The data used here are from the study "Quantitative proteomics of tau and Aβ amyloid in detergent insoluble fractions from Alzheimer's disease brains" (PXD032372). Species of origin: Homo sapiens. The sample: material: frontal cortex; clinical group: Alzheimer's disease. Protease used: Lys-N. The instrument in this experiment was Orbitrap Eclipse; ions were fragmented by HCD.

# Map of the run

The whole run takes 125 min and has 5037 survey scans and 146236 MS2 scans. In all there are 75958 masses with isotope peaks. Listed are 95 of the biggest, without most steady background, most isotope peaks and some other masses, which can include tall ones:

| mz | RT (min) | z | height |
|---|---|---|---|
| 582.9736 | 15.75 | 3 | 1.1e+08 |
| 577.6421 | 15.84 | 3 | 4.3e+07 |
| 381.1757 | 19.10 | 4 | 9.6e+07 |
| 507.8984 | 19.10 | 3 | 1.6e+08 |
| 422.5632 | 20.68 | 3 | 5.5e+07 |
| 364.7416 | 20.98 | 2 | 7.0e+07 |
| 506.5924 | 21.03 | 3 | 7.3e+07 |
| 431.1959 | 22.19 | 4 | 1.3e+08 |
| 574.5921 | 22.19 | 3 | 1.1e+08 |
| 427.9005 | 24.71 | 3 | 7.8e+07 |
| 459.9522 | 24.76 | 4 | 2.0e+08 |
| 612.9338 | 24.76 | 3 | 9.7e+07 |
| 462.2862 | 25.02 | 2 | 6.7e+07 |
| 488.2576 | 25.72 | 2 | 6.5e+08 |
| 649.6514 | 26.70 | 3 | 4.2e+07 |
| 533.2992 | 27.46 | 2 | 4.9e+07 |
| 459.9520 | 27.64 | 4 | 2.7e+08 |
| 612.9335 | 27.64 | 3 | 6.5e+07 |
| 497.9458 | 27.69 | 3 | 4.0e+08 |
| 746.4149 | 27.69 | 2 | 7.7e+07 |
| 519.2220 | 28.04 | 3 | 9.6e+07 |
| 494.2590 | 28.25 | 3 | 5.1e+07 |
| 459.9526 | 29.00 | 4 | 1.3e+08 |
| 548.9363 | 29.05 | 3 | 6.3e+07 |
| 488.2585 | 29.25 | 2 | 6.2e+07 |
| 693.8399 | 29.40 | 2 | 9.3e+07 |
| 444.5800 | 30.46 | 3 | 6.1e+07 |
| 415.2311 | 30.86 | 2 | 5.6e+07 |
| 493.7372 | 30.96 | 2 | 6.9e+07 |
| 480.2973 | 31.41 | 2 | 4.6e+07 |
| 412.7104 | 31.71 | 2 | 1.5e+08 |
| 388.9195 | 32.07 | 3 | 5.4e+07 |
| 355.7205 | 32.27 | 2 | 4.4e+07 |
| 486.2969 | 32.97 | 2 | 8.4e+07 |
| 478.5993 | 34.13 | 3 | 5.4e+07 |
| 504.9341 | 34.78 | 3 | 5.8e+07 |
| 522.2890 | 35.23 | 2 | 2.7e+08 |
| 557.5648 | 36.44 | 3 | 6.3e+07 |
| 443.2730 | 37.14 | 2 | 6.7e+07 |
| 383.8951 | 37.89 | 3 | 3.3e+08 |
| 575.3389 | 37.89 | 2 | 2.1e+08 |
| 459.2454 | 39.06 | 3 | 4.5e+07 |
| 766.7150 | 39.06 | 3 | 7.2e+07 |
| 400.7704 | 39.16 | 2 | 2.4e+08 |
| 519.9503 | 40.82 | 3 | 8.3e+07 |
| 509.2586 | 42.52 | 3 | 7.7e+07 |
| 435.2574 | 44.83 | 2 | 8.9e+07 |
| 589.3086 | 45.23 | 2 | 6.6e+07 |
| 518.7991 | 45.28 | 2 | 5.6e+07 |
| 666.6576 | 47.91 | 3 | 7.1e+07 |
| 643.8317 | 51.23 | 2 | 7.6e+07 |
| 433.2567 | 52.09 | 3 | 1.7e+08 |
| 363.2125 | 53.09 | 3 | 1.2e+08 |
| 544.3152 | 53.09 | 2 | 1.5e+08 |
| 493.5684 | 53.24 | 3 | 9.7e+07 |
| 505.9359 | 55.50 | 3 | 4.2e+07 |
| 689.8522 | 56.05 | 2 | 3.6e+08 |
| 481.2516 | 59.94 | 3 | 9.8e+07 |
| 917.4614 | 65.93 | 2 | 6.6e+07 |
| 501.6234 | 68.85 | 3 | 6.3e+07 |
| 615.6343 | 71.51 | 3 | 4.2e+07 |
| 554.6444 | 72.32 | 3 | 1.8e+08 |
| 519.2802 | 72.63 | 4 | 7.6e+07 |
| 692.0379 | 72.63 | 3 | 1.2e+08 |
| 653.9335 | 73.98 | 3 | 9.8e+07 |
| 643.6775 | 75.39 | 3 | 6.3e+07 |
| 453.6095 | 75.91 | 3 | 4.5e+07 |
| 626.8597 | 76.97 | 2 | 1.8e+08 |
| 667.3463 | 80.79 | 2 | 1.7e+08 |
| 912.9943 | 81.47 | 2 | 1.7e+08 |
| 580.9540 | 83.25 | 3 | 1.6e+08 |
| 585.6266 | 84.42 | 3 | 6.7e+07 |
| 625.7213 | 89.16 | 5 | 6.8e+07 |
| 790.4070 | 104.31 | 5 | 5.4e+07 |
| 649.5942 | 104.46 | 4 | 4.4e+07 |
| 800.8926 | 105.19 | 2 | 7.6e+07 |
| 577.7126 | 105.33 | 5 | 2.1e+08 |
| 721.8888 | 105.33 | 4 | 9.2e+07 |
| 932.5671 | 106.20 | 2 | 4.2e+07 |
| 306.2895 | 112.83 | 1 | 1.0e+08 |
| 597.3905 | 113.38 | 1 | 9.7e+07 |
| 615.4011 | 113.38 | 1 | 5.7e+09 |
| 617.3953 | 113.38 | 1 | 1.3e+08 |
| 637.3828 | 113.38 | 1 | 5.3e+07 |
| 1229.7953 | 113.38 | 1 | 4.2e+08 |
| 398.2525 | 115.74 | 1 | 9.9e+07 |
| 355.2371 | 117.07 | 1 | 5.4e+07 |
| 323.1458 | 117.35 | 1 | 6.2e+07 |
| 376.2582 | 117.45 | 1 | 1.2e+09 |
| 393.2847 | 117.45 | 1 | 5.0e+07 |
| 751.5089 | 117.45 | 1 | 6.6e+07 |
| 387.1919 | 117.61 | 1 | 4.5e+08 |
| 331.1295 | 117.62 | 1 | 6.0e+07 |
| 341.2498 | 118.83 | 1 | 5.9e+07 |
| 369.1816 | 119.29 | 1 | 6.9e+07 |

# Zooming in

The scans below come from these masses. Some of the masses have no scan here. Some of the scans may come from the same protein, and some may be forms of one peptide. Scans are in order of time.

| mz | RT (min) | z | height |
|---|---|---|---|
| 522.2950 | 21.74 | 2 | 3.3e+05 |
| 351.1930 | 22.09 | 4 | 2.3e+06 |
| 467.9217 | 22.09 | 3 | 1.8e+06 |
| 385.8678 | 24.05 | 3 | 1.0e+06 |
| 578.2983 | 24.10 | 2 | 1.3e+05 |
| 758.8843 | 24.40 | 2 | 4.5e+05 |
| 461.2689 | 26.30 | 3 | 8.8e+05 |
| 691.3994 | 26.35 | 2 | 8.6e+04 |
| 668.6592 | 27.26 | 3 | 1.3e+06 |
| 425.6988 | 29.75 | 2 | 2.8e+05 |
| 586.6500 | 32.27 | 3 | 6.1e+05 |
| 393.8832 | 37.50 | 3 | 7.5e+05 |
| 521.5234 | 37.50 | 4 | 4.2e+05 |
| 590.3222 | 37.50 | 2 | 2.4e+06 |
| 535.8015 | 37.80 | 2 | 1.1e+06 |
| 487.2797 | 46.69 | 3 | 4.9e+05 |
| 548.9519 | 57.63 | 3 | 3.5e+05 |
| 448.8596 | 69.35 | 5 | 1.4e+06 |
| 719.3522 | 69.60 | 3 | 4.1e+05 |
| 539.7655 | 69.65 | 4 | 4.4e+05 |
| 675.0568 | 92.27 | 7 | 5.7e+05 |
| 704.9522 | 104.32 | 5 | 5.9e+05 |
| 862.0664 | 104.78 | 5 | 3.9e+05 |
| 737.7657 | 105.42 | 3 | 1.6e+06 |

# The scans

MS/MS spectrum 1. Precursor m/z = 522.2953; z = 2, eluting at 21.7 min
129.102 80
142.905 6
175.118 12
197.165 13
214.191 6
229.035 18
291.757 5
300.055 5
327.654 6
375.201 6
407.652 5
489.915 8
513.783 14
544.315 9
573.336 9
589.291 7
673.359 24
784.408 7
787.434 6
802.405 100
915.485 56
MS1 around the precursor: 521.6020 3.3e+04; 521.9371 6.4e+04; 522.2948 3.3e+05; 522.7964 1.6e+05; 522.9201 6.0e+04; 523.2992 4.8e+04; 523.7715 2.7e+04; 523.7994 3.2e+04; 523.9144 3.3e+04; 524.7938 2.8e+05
Match: KIEELQQR (prob. 0.99)
From: GRIP1-associated protein 1 (GRIPAP1, Q4V328)
Fragment matches: 175.118 is y1, 544.315 is y4, 673.359 is y5, 802.405 is y6, 915.485 is y7, 214.191 is a2, 513.783 is prec-NH3²⁺

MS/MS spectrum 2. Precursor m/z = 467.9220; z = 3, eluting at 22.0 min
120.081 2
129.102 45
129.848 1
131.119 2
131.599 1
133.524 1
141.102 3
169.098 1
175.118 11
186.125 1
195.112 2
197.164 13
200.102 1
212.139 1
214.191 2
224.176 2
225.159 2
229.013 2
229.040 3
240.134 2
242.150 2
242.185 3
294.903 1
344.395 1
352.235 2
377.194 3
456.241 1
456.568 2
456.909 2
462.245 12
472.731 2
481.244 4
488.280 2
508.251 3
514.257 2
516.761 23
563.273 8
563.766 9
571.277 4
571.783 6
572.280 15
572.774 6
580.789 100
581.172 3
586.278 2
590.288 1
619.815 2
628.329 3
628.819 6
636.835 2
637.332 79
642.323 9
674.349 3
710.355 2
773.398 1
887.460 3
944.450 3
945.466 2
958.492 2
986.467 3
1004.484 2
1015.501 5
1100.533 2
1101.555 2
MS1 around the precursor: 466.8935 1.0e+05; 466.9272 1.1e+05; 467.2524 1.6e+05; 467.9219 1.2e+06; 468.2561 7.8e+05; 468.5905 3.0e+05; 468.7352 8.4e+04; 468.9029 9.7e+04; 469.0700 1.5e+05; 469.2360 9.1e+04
Match: KIQASFRGHMAR (prob. 0.99)
From: Neurogranin (NRGN, Q92686)
Fragment matches: 175.118 is y1, 377.194 is y3, 514.257 is y4, 571.277 is y5, 481.244 is y8²⁺, 516.761 is y9²⁺, 580.789 is y10²⁺, 637.332 is y11²⁺, 242.185 is b2, 710.355 is y6-NH3, 944.450 is y8-NH3, 472.731 is y8-NH3²⁺, 1015.501 is y9-NH3, 508.251 is y9-NH3²⁺, 571.783 is y10-H2O²⁺, 572.280 is y10-NH3²⁺, 628.329 is y11-H2O²⁺, 628.819 is y11-NH3²⁺, 224.176 is b2-H2O, 225.159 is b2-NH3, 352.235 is b3-H2O, 212.139 is b4-H2O²⁺, 214.191 is a2, 462.245 is prec-NH3³⁺, 200.102 is internal QA, 242.150 is internal IQ, 120.081 is immonium F

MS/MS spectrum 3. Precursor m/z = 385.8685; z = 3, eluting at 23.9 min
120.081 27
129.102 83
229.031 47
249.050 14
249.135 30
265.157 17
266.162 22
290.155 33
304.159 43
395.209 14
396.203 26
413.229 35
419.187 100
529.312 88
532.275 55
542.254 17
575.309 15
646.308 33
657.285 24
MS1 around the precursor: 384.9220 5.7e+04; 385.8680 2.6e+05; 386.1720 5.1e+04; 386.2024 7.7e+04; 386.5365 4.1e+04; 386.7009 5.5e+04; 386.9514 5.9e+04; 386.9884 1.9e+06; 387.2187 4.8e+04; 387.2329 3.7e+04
Match: KHFPNIDRE (prob. 0.99)
From: Cytoplasmic dynein 1 heavy chain 1 (DYNC1H1, Q14204)
Fragment matches: 304.159 is y2, 419.187 is y3, 532.275 is y4, 646.308 is y5, 266.162 is b2, 413.229 is b3, 249.135 is b2-NH3, 396.203 is b3-NH3, 120.081 is immonium F

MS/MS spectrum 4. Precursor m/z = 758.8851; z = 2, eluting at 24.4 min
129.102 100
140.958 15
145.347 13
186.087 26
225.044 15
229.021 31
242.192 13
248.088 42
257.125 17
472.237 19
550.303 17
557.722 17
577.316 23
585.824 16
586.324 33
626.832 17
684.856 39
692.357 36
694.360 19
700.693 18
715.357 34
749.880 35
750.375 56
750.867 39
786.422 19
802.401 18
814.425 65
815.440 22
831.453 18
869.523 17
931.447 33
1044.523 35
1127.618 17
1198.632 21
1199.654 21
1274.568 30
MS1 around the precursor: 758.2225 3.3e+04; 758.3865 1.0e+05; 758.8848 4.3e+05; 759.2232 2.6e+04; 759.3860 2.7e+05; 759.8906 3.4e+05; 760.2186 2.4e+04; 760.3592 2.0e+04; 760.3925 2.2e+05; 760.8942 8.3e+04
Match: KSQELEVKNAAAND (prob. 0.99)
From: Cytoplasmic dynein 1 heavy chain 1 (DYNC1H1, Q14204)
Fragment matches: 248.088 is y2, 802.401 is y8, 931.447 is y9, 1044.523 is y10, 586.324 is b5, 715.357 is b6, 814.425 is b7, 1127.618 is b10, 1198.632 is b11, 692.357 is b13²⁺, 626.832 is b12-NH3²⁺, 749.880 is prec-H2O²⁺, 750.375 is prec-NH3²⁺, 186.087 is internal NA, 257.125 is internal NAA

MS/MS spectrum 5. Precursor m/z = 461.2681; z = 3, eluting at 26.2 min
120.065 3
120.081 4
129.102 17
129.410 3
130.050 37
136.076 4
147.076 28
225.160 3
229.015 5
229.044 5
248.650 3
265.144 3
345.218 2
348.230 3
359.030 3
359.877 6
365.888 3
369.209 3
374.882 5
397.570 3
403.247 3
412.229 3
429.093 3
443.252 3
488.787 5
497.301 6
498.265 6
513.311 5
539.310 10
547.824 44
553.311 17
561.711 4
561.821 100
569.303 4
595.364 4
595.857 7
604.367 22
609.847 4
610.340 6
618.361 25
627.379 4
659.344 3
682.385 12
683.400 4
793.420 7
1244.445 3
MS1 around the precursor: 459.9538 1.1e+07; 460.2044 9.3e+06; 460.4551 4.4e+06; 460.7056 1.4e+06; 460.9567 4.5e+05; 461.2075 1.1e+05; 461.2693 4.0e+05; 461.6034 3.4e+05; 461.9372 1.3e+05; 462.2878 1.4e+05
Match: KRVEPLRNELQ (prob. 0.99)
From: Cytoplasmic dynein 1 heavy chain 1 (DYNC1H1, Q14204)
Fragment matches: 147.076 is y1, 659.344 is y5, 513.311 is b4, 497.301 is b8²⁺, 561.821 is b9²⁺, 618.361 is b10²⁺, 130.050 is y1-NH3, 248.650 is b4-NH3²⁺, 488.787 is b8-NH3²⁺, 553.311 is b9-NH3²⁺, 609.847 is b10-NH3²⁺

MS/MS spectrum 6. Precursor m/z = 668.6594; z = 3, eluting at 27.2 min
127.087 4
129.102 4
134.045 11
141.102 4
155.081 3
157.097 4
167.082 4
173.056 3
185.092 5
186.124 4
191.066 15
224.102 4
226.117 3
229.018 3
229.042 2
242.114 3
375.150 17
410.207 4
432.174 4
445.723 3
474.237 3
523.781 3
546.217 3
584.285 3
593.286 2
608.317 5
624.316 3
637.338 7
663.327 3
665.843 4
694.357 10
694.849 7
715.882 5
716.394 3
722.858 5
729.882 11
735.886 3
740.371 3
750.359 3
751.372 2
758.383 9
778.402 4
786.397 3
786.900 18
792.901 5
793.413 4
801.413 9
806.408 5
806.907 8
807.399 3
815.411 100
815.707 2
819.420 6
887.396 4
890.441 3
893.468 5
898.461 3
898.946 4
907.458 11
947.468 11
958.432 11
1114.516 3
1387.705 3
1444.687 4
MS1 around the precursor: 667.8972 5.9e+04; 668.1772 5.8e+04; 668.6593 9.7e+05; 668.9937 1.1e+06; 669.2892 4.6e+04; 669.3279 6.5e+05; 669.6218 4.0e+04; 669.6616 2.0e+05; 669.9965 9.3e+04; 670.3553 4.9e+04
Match: K[Carbamidomethyl]GPGPGGPGGAGVARGGAGGGPSGD (prob. 0.40) / [Carbamidomethyl]-KGPGPGGPGGAGVARGGAGGGPSGD (prob. 0.15)
From: Neurogranin (NRGN, Q92686), if the peptide is right
Fragment matches for the leading candidate: 134.045 is y1, 191.066 is y2, 375.150 is y4, 432.174 is y5, 546.217 is y7, 887.396 is y11, 958.432 is y12, 1114.516 is y14, 593.286 is y15²⁺, 608.317 is b7, 819.420 is b10, 410.207 is b10²⁺, 890.441 is b11, 445.723 is b11²⁺, 947.468 is b12, 474.237 is b12²⁺, 523.781 is b13²⁺, 637.338 is b15²⁺, 665.843 is b16²⁺, 1387.705 is b17, 694.357 is b17²⁺, 729.882 is b18²⁺, 758.383 is b19²⁺, 786.900 is b20²⁺, 815.411 is b21²⁺, 907.458 is b23²⁺, 173.056 is y2-H2O, 584.285 is y15-H2O²⁺, 226.117 is b2-NH3, 801.413 is b10-H2O, 778.402 is b20-NH3²⁺, 806.408 is b21-H2O²⁺, 806.907 is b21-NH3²⁺, 898.461 is b23-H2O²⁺, 898.946 is b23-NH3²⁺, 127.087 is internal GP-CO, 129.102 is internal GV-CO, 155.081 is internal GP, 157.097 is internal GV, 167.082 is internal PS-H2O, 185.092 is internal PS, 224.102 is internal GPS-H2O, 242.114 is internal GPS

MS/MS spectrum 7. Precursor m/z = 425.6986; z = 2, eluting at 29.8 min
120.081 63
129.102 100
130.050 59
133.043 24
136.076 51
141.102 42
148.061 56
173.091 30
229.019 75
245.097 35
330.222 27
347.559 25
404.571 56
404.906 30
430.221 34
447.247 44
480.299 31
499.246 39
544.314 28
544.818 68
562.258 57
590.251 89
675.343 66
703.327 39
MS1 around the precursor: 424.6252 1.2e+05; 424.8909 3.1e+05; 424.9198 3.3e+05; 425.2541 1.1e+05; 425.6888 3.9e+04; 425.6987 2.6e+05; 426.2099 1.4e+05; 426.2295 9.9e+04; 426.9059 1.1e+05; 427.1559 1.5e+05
Match: no confident match

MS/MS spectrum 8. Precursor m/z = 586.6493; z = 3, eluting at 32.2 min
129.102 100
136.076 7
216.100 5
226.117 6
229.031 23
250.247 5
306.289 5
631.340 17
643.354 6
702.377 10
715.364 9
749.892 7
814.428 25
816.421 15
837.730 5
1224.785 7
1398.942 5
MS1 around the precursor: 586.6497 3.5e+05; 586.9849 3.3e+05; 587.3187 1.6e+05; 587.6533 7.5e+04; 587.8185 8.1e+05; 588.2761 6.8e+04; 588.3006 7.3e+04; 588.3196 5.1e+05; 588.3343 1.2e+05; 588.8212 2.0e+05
Match: KSQELEVKNAAANDKL (prob. 0.90)
From: Cytoplasmic dynein 1 heavy chain 1 (DYNC1H1, Q14204)
Fragment matches: 631.340 is y6, 702.377 is y7, 816.421 is y8, 643.354 is y12²⁺, 715.364 is b6, 814.428 is b7

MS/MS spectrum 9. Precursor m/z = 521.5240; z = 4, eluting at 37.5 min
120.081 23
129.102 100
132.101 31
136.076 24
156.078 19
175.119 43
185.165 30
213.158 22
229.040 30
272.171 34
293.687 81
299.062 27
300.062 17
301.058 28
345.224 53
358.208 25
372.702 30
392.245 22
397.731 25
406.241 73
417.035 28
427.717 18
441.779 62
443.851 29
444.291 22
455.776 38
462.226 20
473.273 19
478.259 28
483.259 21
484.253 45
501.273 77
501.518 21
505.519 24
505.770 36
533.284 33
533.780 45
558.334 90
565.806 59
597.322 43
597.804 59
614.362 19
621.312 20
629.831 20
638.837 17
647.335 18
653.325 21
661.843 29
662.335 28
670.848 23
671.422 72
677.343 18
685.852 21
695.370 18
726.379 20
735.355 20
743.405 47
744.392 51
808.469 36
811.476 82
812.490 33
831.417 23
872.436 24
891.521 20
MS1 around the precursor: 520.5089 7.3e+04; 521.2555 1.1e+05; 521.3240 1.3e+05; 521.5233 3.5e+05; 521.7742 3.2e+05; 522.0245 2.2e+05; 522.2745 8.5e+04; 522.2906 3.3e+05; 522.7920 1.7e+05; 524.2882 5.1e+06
Match: KRSELEEQQM[Oxidation]HLNVGLR (prob. 0.99)
From: Cytoplasmic dynein 1 heavy chain 1 (DYNC1H1, Q14204)
Fragment matches: 175.119 is y1, 345.224 is y3, 444.291 is y4, 558.334 is y5, 671.422 is y6, 808.469 is y7, 478.259 is y8²⁺, 670.848 is y11²⁺, 735.355 is y12²⁺, 501.273 is b4, 614.362 is b5, 743.405 is b6, 872.436 is b7, 533.780 is y9-NH3²⁺, 597.804 is y10-NH3²⁺, 638.837 is y11-CH4SO²⁺, 661.843 is y11-H2O²⁺, 662.335 is y11-NH3²⁺, 483.259 is b4-H2O, 484.253 is b4-NH3, 726.379 is b6-NH3, 427.717 is b7-H2O²⁺, 505.519 is prec-CH4SO⁴⁺, 505.770 is prec-CH4SO⁴⁺ iso1

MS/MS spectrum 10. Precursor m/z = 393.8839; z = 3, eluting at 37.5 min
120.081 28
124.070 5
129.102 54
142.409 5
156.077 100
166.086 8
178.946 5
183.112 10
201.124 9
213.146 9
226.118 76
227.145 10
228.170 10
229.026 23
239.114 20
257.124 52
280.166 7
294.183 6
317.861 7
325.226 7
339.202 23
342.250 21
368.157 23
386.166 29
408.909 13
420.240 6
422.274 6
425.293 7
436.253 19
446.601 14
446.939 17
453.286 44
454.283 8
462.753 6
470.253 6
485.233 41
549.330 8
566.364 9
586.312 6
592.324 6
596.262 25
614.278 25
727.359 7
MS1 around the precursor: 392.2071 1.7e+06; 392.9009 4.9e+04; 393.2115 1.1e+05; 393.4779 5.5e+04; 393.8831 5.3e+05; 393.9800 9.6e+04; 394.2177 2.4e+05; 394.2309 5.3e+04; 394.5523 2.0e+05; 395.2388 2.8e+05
Match: KVPQIEVETH (prob. 0.99)
From: Cytoplasmic dynein 1 heavy chain 1 (DYNC1H1, Q14204)
Fragment matches: 156.077 is y1, 257.124 is y2, 386.166 is y3, 485.233 is y4, 614.278 is y5, 727.359 is y6, 228.170 is b2, 325.226 is b3, 453.286 is b4, 227.145 is b4²⁺, 566.364 is b5, 239.114 is y2-H2O, 368.157 is y3-H2O, 596.262 is y5-H2O, 436.253 is b4-NH3, 339.202 is b6-H2O²⁺, 226.118 is internal PQ

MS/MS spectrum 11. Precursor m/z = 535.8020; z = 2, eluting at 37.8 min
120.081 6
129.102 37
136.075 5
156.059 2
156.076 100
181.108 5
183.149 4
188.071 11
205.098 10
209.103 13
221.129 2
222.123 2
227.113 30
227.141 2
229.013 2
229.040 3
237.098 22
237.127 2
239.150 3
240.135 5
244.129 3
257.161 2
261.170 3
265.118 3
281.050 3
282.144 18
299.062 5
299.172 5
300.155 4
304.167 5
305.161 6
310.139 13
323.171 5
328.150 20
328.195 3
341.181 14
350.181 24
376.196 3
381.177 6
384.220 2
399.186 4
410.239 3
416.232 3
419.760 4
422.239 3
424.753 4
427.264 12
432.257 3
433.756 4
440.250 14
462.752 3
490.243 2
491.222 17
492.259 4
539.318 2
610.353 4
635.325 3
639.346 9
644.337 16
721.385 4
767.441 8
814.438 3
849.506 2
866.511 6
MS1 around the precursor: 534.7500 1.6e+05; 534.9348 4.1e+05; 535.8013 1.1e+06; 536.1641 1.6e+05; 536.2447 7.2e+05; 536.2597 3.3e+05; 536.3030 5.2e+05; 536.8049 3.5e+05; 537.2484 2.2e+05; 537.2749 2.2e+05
Match: KQAVPDKVW (prob. 0.99)
From: Cadherin-13 (CDH13, P55290)
Fragment matches: 205.098 is y1, 304.167 is y2, 432.257 is y3, 644.337 is y5, 814.438 is y7, 257.161 is b2, 328.195 is b3, 427.264 is b4, 639.346 is b6, 767.441 is b7, 384.220 is b7²⁺, 866.511 is b8, 433.756 is b8²⁺, 462.752 is y8-H2O²⁺, 239.150 is b2-H2O, 240.135 is b2-NH3, 410.239 is b4-NH3, 424.753 is b8-H2O²⁺

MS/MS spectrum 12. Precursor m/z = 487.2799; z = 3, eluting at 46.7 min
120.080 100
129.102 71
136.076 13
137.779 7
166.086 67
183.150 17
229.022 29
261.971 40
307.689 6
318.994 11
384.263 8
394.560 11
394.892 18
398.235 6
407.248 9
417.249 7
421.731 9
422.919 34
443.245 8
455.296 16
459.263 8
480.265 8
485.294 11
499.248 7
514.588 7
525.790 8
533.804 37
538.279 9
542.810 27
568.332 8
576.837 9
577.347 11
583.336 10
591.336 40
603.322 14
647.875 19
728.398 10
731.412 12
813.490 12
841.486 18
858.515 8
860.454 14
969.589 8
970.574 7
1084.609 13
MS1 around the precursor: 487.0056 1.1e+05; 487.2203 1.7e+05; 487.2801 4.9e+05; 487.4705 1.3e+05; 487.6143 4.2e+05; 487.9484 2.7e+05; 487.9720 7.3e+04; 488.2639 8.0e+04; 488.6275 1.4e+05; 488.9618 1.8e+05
Match: KRTVENIKDPLF (prob. 0.99)
From: Cytoplasmic dynein 1 heavy chain 1 (DYNC1H1, Q14204)
Fragment matches: 166.086 is y1, 307.689 is b5²⁺, 728.398 is b6, 841.486 is b7, 969.589 is b8, 485.294 is b8²⁺, 1084.609 is b9, 542.810 is b9²⁺, 591.336 is b10²⁺, 647.875 is b11²⁺, 533.804 is b9-H2O²⁺, 813.490 is a7, 120.080 is immonium F

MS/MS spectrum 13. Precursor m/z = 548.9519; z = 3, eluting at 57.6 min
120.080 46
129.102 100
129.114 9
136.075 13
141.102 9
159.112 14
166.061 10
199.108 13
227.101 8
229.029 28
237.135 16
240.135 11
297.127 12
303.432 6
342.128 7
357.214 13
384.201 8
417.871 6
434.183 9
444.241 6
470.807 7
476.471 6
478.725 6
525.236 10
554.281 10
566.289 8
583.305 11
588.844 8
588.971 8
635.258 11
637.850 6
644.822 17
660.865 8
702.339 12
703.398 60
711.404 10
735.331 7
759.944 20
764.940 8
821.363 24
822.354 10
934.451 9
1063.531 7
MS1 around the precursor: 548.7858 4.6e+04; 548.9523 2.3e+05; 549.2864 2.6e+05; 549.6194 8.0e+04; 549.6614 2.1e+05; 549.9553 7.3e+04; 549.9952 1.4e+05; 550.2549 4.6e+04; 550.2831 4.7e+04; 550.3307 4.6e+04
Match: KIDPEKLSVNSHFM (prob. 0.99)
From: Acyl carrier protein, mitochondrial (NDUFAB1, O14561)
Fragment matches: 297.127 is y2, 434.183 is y3, 635.258 is y5, 821.363 is y7, 934.451 is y8, 644.822 is y11²⁺, 702.339 is y12²⁺, 357.214 is b3, 583.305 is b5, 711.404 is b6, 566.289 is b5-NH3, 342.128 is internal DPE, 120.080 is immonium F

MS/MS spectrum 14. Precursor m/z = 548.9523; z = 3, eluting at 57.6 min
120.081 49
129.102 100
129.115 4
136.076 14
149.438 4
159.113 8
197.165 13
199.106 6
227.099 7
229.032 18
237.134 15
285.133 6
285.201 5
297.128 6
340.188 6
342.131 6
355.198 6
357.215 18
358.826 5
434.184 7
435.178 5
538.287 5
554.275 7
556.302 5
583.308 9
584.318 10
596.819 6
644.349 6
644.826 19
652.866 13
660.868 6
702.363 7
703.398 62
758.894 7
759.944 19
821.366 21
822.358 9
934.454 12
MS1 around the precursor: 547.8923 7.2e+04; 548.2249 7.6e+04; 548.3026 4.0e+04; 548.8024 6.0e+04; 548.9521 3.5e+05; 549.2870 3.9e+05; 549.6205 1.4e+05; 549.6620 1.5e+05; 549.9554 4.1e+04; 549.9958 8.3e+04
Same precursor as scan 13 and at about the same time. Shared peaks include scan 13's b3, b5, y2, y3, y7, y8 and y11²⁺.
Match: KIDPEKLSVNSHFM (prob. 0.90)
From: Acyl carrier protein, mitochondrial (NDUFAB1, O14561)
Fragment matches: 297.128 is y2, 434.184 is y3, 821.366 is y7, 934.454 is y8, 644.826 is y11²⁺, 357.215 is b3, 583.308 is b5, 340.188 is b3-NH3, 342.131 is internal DPE, 355.198 is internal PEK, 120.081 is immonium F

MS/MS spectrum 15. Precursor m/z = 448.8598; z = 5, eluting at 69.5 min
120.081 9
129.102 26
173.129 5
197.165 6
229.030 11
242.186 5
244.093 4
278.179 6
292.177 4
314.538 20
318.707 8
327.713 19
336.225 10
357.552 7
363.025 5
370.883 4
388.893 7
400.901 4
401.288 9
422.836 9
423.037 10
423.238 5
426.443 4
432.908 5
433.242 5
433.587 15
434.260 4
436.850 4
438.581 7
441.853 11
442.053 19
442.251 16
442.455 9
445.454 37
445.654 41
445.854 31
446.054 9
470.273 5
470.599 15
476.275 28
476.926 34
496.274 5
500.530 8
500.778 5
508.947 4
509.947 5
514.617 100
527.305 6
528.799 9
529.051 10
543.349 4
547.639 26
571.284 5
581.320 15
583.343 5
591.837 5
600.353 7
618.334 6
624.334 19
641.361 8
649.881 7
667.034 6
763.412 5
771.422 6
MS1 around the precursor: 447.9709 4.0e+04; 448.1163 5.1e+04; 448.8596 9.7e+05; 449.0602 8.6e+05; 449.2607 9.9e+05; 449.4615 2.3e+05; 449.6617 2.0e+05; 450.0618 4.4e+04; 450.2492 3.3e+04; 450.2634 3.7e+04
Match: KIKETVDQVEELRRDLRI (prob. 0.99)
From: Cytoplasmic dynein 1 heavy chain 1 (DYNC1H1, Q14204)
Fragment matches: 401.288 is y3, 314.538 is y7³⁺, 357.552 is y8³⁺, 649.881 is y10²⁺, 433.587 is y10³⁺, 476.275 is y11³⁺, 771.422 is y12²⁺, 514.617 is y12³⁺, 547.639 is y13³⁺, 581.320 is y14³⁺, 624.334 is y15³⁺, 667.034 is y16³⁺, 423.238 is y17⁵⁺, 242.186 is b2, 591.837 is y9-NH3²⁺, 641.361 is y10-NH3²⁺, 583.343 is b5-NH3, 292.177 is b5-NH3²⁺, 445.454 is prec-NH3⁵⁺, 244.093 is internal DQ, 445.654 is prec-NH3⁵⁺ iso1, 445.854 is prec-NH3⁵⁺ iso2, 446.054 is prec-NH3⁵⁺ iso3

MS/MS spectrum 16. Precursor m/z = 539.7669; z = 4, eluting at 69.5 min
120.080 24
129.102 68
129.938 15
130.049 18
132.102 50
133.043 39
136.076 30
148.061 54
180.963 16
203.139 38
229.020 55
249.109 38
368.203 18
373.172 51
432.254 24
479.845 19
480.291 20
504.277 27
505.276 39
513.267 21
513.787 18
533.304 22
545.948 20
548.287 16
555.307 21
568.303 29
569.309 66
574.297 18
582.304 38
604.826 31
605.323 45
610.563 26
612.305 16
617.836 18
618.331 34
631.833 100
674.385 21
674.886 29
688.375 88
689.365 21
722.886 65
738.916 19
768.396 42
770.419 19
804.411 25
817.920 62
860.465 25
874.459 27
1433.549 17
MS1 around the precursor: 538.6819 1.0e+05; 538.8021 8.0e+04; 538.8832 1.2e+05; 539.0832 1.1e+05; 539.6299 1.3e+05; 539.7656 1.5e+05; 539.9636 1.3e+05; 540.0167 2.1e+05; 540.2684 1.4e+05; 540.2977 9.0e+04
Match: KEDPRSFYERGVAVLC[Carbamidomethyl]TE (prob. 0.90)
From: Cytoplasmic dynein 1 heavy chain 1 (DYNC1H1, Q14204)
Fragment matches: 148.061 is y1, 249.109 is y2, 373.172 is b3, 817.920 is b14²⁺, 874.459 is b15²⁺, 130.049 is y1-H2O, 120.080 is immonium F, 133.043 is immonium C(cam), 136.076 is immonium Y

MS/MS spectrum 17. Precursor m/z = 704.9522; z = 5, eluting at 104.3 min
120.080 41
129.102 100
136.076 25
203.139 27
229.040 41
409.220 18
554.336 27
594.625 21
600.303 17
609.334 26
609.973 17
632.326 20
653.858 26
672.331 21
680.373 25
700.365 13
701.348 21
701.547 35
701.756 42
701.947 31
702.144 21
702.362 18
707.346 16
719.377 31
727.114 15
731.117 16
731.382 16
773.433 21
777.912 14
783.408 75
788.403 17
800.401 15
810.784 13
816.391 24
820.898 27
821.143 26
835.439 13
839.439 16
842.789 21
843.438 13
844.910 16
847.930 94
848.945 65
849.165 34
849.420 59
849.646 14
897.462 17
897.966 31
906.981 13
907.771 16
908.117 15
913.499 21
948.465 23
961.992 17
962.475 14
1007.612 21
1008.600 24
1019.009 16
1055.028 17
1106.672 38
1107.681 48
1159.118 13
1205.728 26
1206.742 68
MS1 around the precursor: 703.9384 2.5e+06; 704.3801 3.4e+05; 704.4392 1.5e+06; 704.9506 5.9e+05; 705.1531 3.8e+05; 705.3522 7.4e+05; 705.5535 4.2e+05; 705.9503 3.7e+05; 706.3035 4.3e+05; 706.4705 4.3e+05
Match: KLEDDAKDNQQKANEVEQMIRDLEASIARY (prob. 0.90)
From: Cytoplasmic dynein 1 heavy chain 1 (DYNC1H1, Q14204)
Fragment matches: 409.220 is y3, 609.334 is y5, 680.373 is y6, 653.858 is y11²⁺, 719.377 is y12²⁺, 783.408 is y13²⁺, 847.930 is y14²⁺, 897.462 is y15²⁺, 961.992 is y16²⁺, 1019.009 is y17²⁺, 907.771 is y23³⁺, 800.401 is b7, 707.346 is b12²⁺, 701.348 is prec-H2O⁵⁺, 701.547 is prec-NH3⁵⁺, 136.076 is immonium Y, 897.966 is y15²⁺ iso1

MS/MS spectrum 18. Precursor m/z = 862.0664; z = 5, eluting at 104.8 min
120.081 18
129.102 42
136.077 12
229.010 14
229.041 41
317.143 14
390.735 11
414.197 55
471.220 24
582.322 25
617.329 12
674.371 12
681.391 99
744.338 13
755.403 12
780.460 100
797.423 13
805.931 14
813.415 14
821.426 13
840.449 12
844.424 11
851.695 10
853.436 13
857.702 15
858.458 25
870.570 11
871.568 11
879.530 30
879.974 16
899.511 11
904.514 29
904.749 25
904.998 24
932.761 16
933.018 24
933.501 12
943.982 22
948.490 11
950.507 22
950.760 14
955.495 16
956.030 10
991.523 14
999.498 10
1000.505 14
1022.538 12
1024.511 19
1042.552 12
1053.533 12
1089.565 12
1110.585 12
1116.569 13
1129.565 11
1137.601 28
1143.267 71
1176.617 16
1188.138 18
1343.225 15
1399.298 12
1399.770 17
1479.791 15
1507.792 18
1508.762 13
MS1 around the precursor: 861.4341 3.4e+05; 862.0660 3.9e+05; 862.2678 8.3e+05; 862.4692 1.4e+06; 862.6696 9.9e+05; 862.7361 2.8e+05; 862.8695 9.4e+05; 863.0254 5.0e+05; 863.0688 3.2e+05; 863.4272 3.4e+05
Match: KVAAPDVVVPTLDTVRHEALLYTWLAEHKPLVLC[Carbamidomethyl]GPPGSG (prob. 0.90)
From: Cytoplasmic dynein 1 heavy chain 1 (DYNC1H1, Q14204)
Fragment matches: 317.143 is y4, 414.197 is y5, 471.220 is y6, 744.338 is y8, 1053.533 is y11, 1143.267 is y31³⁺, 582.322 is b6, 681.391 is b7, 780.460 is b8, 390.735 is b8²⁺, 879.530 is b9, 1042.552 is b28³⁺, 1089.565 is y20-NH3²⁺, 956.030 is b18-NH3²⁺, 991.523 is b19-NH3²⁺, 858.458 is prec-H2O⁵⁺, 136.077 is immonium Y

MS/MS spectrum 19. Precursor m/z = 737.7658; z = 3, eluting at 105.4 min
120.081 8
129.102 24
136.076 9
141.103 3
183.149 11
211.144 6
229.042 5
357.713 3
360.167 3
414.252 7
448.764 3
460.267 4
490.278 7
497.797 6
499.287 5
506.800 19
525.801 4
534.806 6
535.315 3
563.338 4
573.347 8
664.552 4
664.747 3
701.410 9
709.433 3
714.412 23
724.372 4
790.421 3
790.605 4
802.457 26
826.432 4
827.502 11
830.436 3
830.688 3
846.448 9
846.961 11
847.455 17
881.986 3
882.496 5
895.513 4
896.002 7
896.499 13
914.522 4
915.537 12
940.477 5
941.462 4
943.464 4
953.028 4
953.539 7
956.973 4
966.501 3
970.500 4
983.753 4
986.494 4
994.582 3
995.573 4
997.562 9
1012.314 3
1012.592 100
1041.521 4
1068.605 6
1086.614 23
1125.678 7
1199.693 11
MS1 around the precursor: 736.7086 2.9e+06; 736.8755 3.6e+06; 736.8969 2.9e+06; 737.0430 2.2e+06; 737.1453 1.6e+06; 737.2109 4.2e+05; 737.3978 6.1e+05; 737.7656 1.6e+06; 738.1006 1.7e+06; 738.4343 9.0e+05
Match: KLSLSNAISTALPLTQLRWV (prob. 0.99)
From: Cytoplasmic dynein 1 heavy chain 1 (DYNC1H1, Q14204)
Fragment matches: 460.267 is y3, 573.347 is y4, 701.410 is y5, 802.457 is y6, 915.537 is y7, 1012.592 is y8, 506.800 is y8²⁺, 1125.678 is y9, 563.338 is y9²⁺, 714.412 is b7, 357.713 is b7²⁺, 827.502 is b8, 414.252 is b8²⁺, 914.522 is b9, 1086.614 is b11, 1199.693 is b12, 994.582 is y8-H2O, 995.573 is y8-NH3, 497.797 is y8-H2O²⁺, 448.764 is b9-H2O²⁺, 997.562 is b10-H2O, 499.287 is b10-H2O²⁺, 1068.605 is b11-H2O, 534.806 is b11-H2O²⁺, 183.149 is internal LP-CO, 211.144 is internal LP, 709.433 is internal PLTQLR

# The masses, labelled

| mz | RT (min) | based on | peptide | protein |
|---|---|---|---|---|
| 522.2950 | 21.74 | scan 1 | KIEELQQR | GRIPAP1 |
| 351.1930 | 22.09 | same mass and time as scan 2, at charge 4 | KIQASFRGHMAR | NRGN |
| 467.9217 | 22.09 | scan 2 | KIQASFRGHMAR | NRGN |
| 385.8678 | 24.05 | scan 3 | KHFPNIDRE | DYNC1H1 |
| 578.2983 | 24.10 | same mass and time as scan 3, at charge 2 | KHFPNIDRE | DYNC1H1 |
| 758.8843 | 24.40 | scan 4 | KSQELEVKNAAAND | DYNC1H1 |
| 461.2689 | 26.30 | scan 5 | KRVEPLRNELQ | DYNC1H1 |
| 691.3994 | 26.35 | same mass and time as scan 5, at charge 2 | KRVEPLRNELQ | DYNC1H1 |
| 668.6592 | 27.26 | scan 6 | K[Carbamidomethyl]GPGPGGPGGAGVARGGAGGGPSGD (only a guess) | NRGN, if the peptide is right |
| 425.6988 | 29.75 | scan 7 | unknown | - |
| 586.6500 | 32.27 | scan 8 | KSQELEVKNAAANDKL | DYNC1H1 |
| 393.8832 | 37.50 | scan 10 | KVPQIEVETH | DYNC1H1 |
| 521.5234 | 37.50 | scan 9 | KRSELEEQQM[Oxidation]HLNVGLR | DYNC1H1 |
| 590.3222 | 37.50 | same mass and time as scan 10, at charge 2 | KVPQIEVETH | DYNC1H1 |
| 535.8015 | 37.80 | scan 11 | KQAVPDKVW | CDH13 |
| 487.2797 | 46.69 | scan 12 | KRTVENIKDPLF | DYNC1H1 |
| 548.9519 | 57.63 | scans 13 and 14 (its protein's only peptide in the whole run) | KIDPEKLSVNSHFM | NDUFAB1 (rests on one peptide) |
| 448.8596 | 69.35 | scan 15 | KIKETVDQVEELRRDLRI | DYNC1H1 |
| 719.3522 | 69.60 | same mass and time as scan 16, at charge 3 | KEDPRSFYERGVAVLC[Carbamidomethyl]TE | DYNC1H1 |
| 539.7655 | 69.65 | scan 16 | KEDPRSFYERGVAVLC[Carbamidomethyl]TE | DYNC1H1 |
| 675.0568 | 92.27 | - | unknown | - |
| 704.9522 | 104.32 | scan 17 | KLEDDAKDNQQKANEVEQMIRDLEASIARY | DYNC1H1 |
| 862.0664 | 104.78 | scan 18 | KVAAPDVVVPTLDTVRHEALLYTWLAEHKPLVLC[Carbamidomethyl]GPPGSG | DYNC1H1 |
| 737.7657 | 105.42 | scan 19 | KLSLSNAISTALPLTQLRWV | DYNC1H1 |

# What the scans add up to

- Scans 3, 4, 5, 8, 9, 10, 12, 15, 16, 17, 18 and 19: 12 peptides of Cytoplasmic dynein 1 heavy chain 1 (DYNC1H1, Q14204). These scans cover residues 2551-2600, 2856-2864, 3190-3240, 3407-3447, 4399-4410, 4574-4593 and 4629-4646 of its 4646 residues.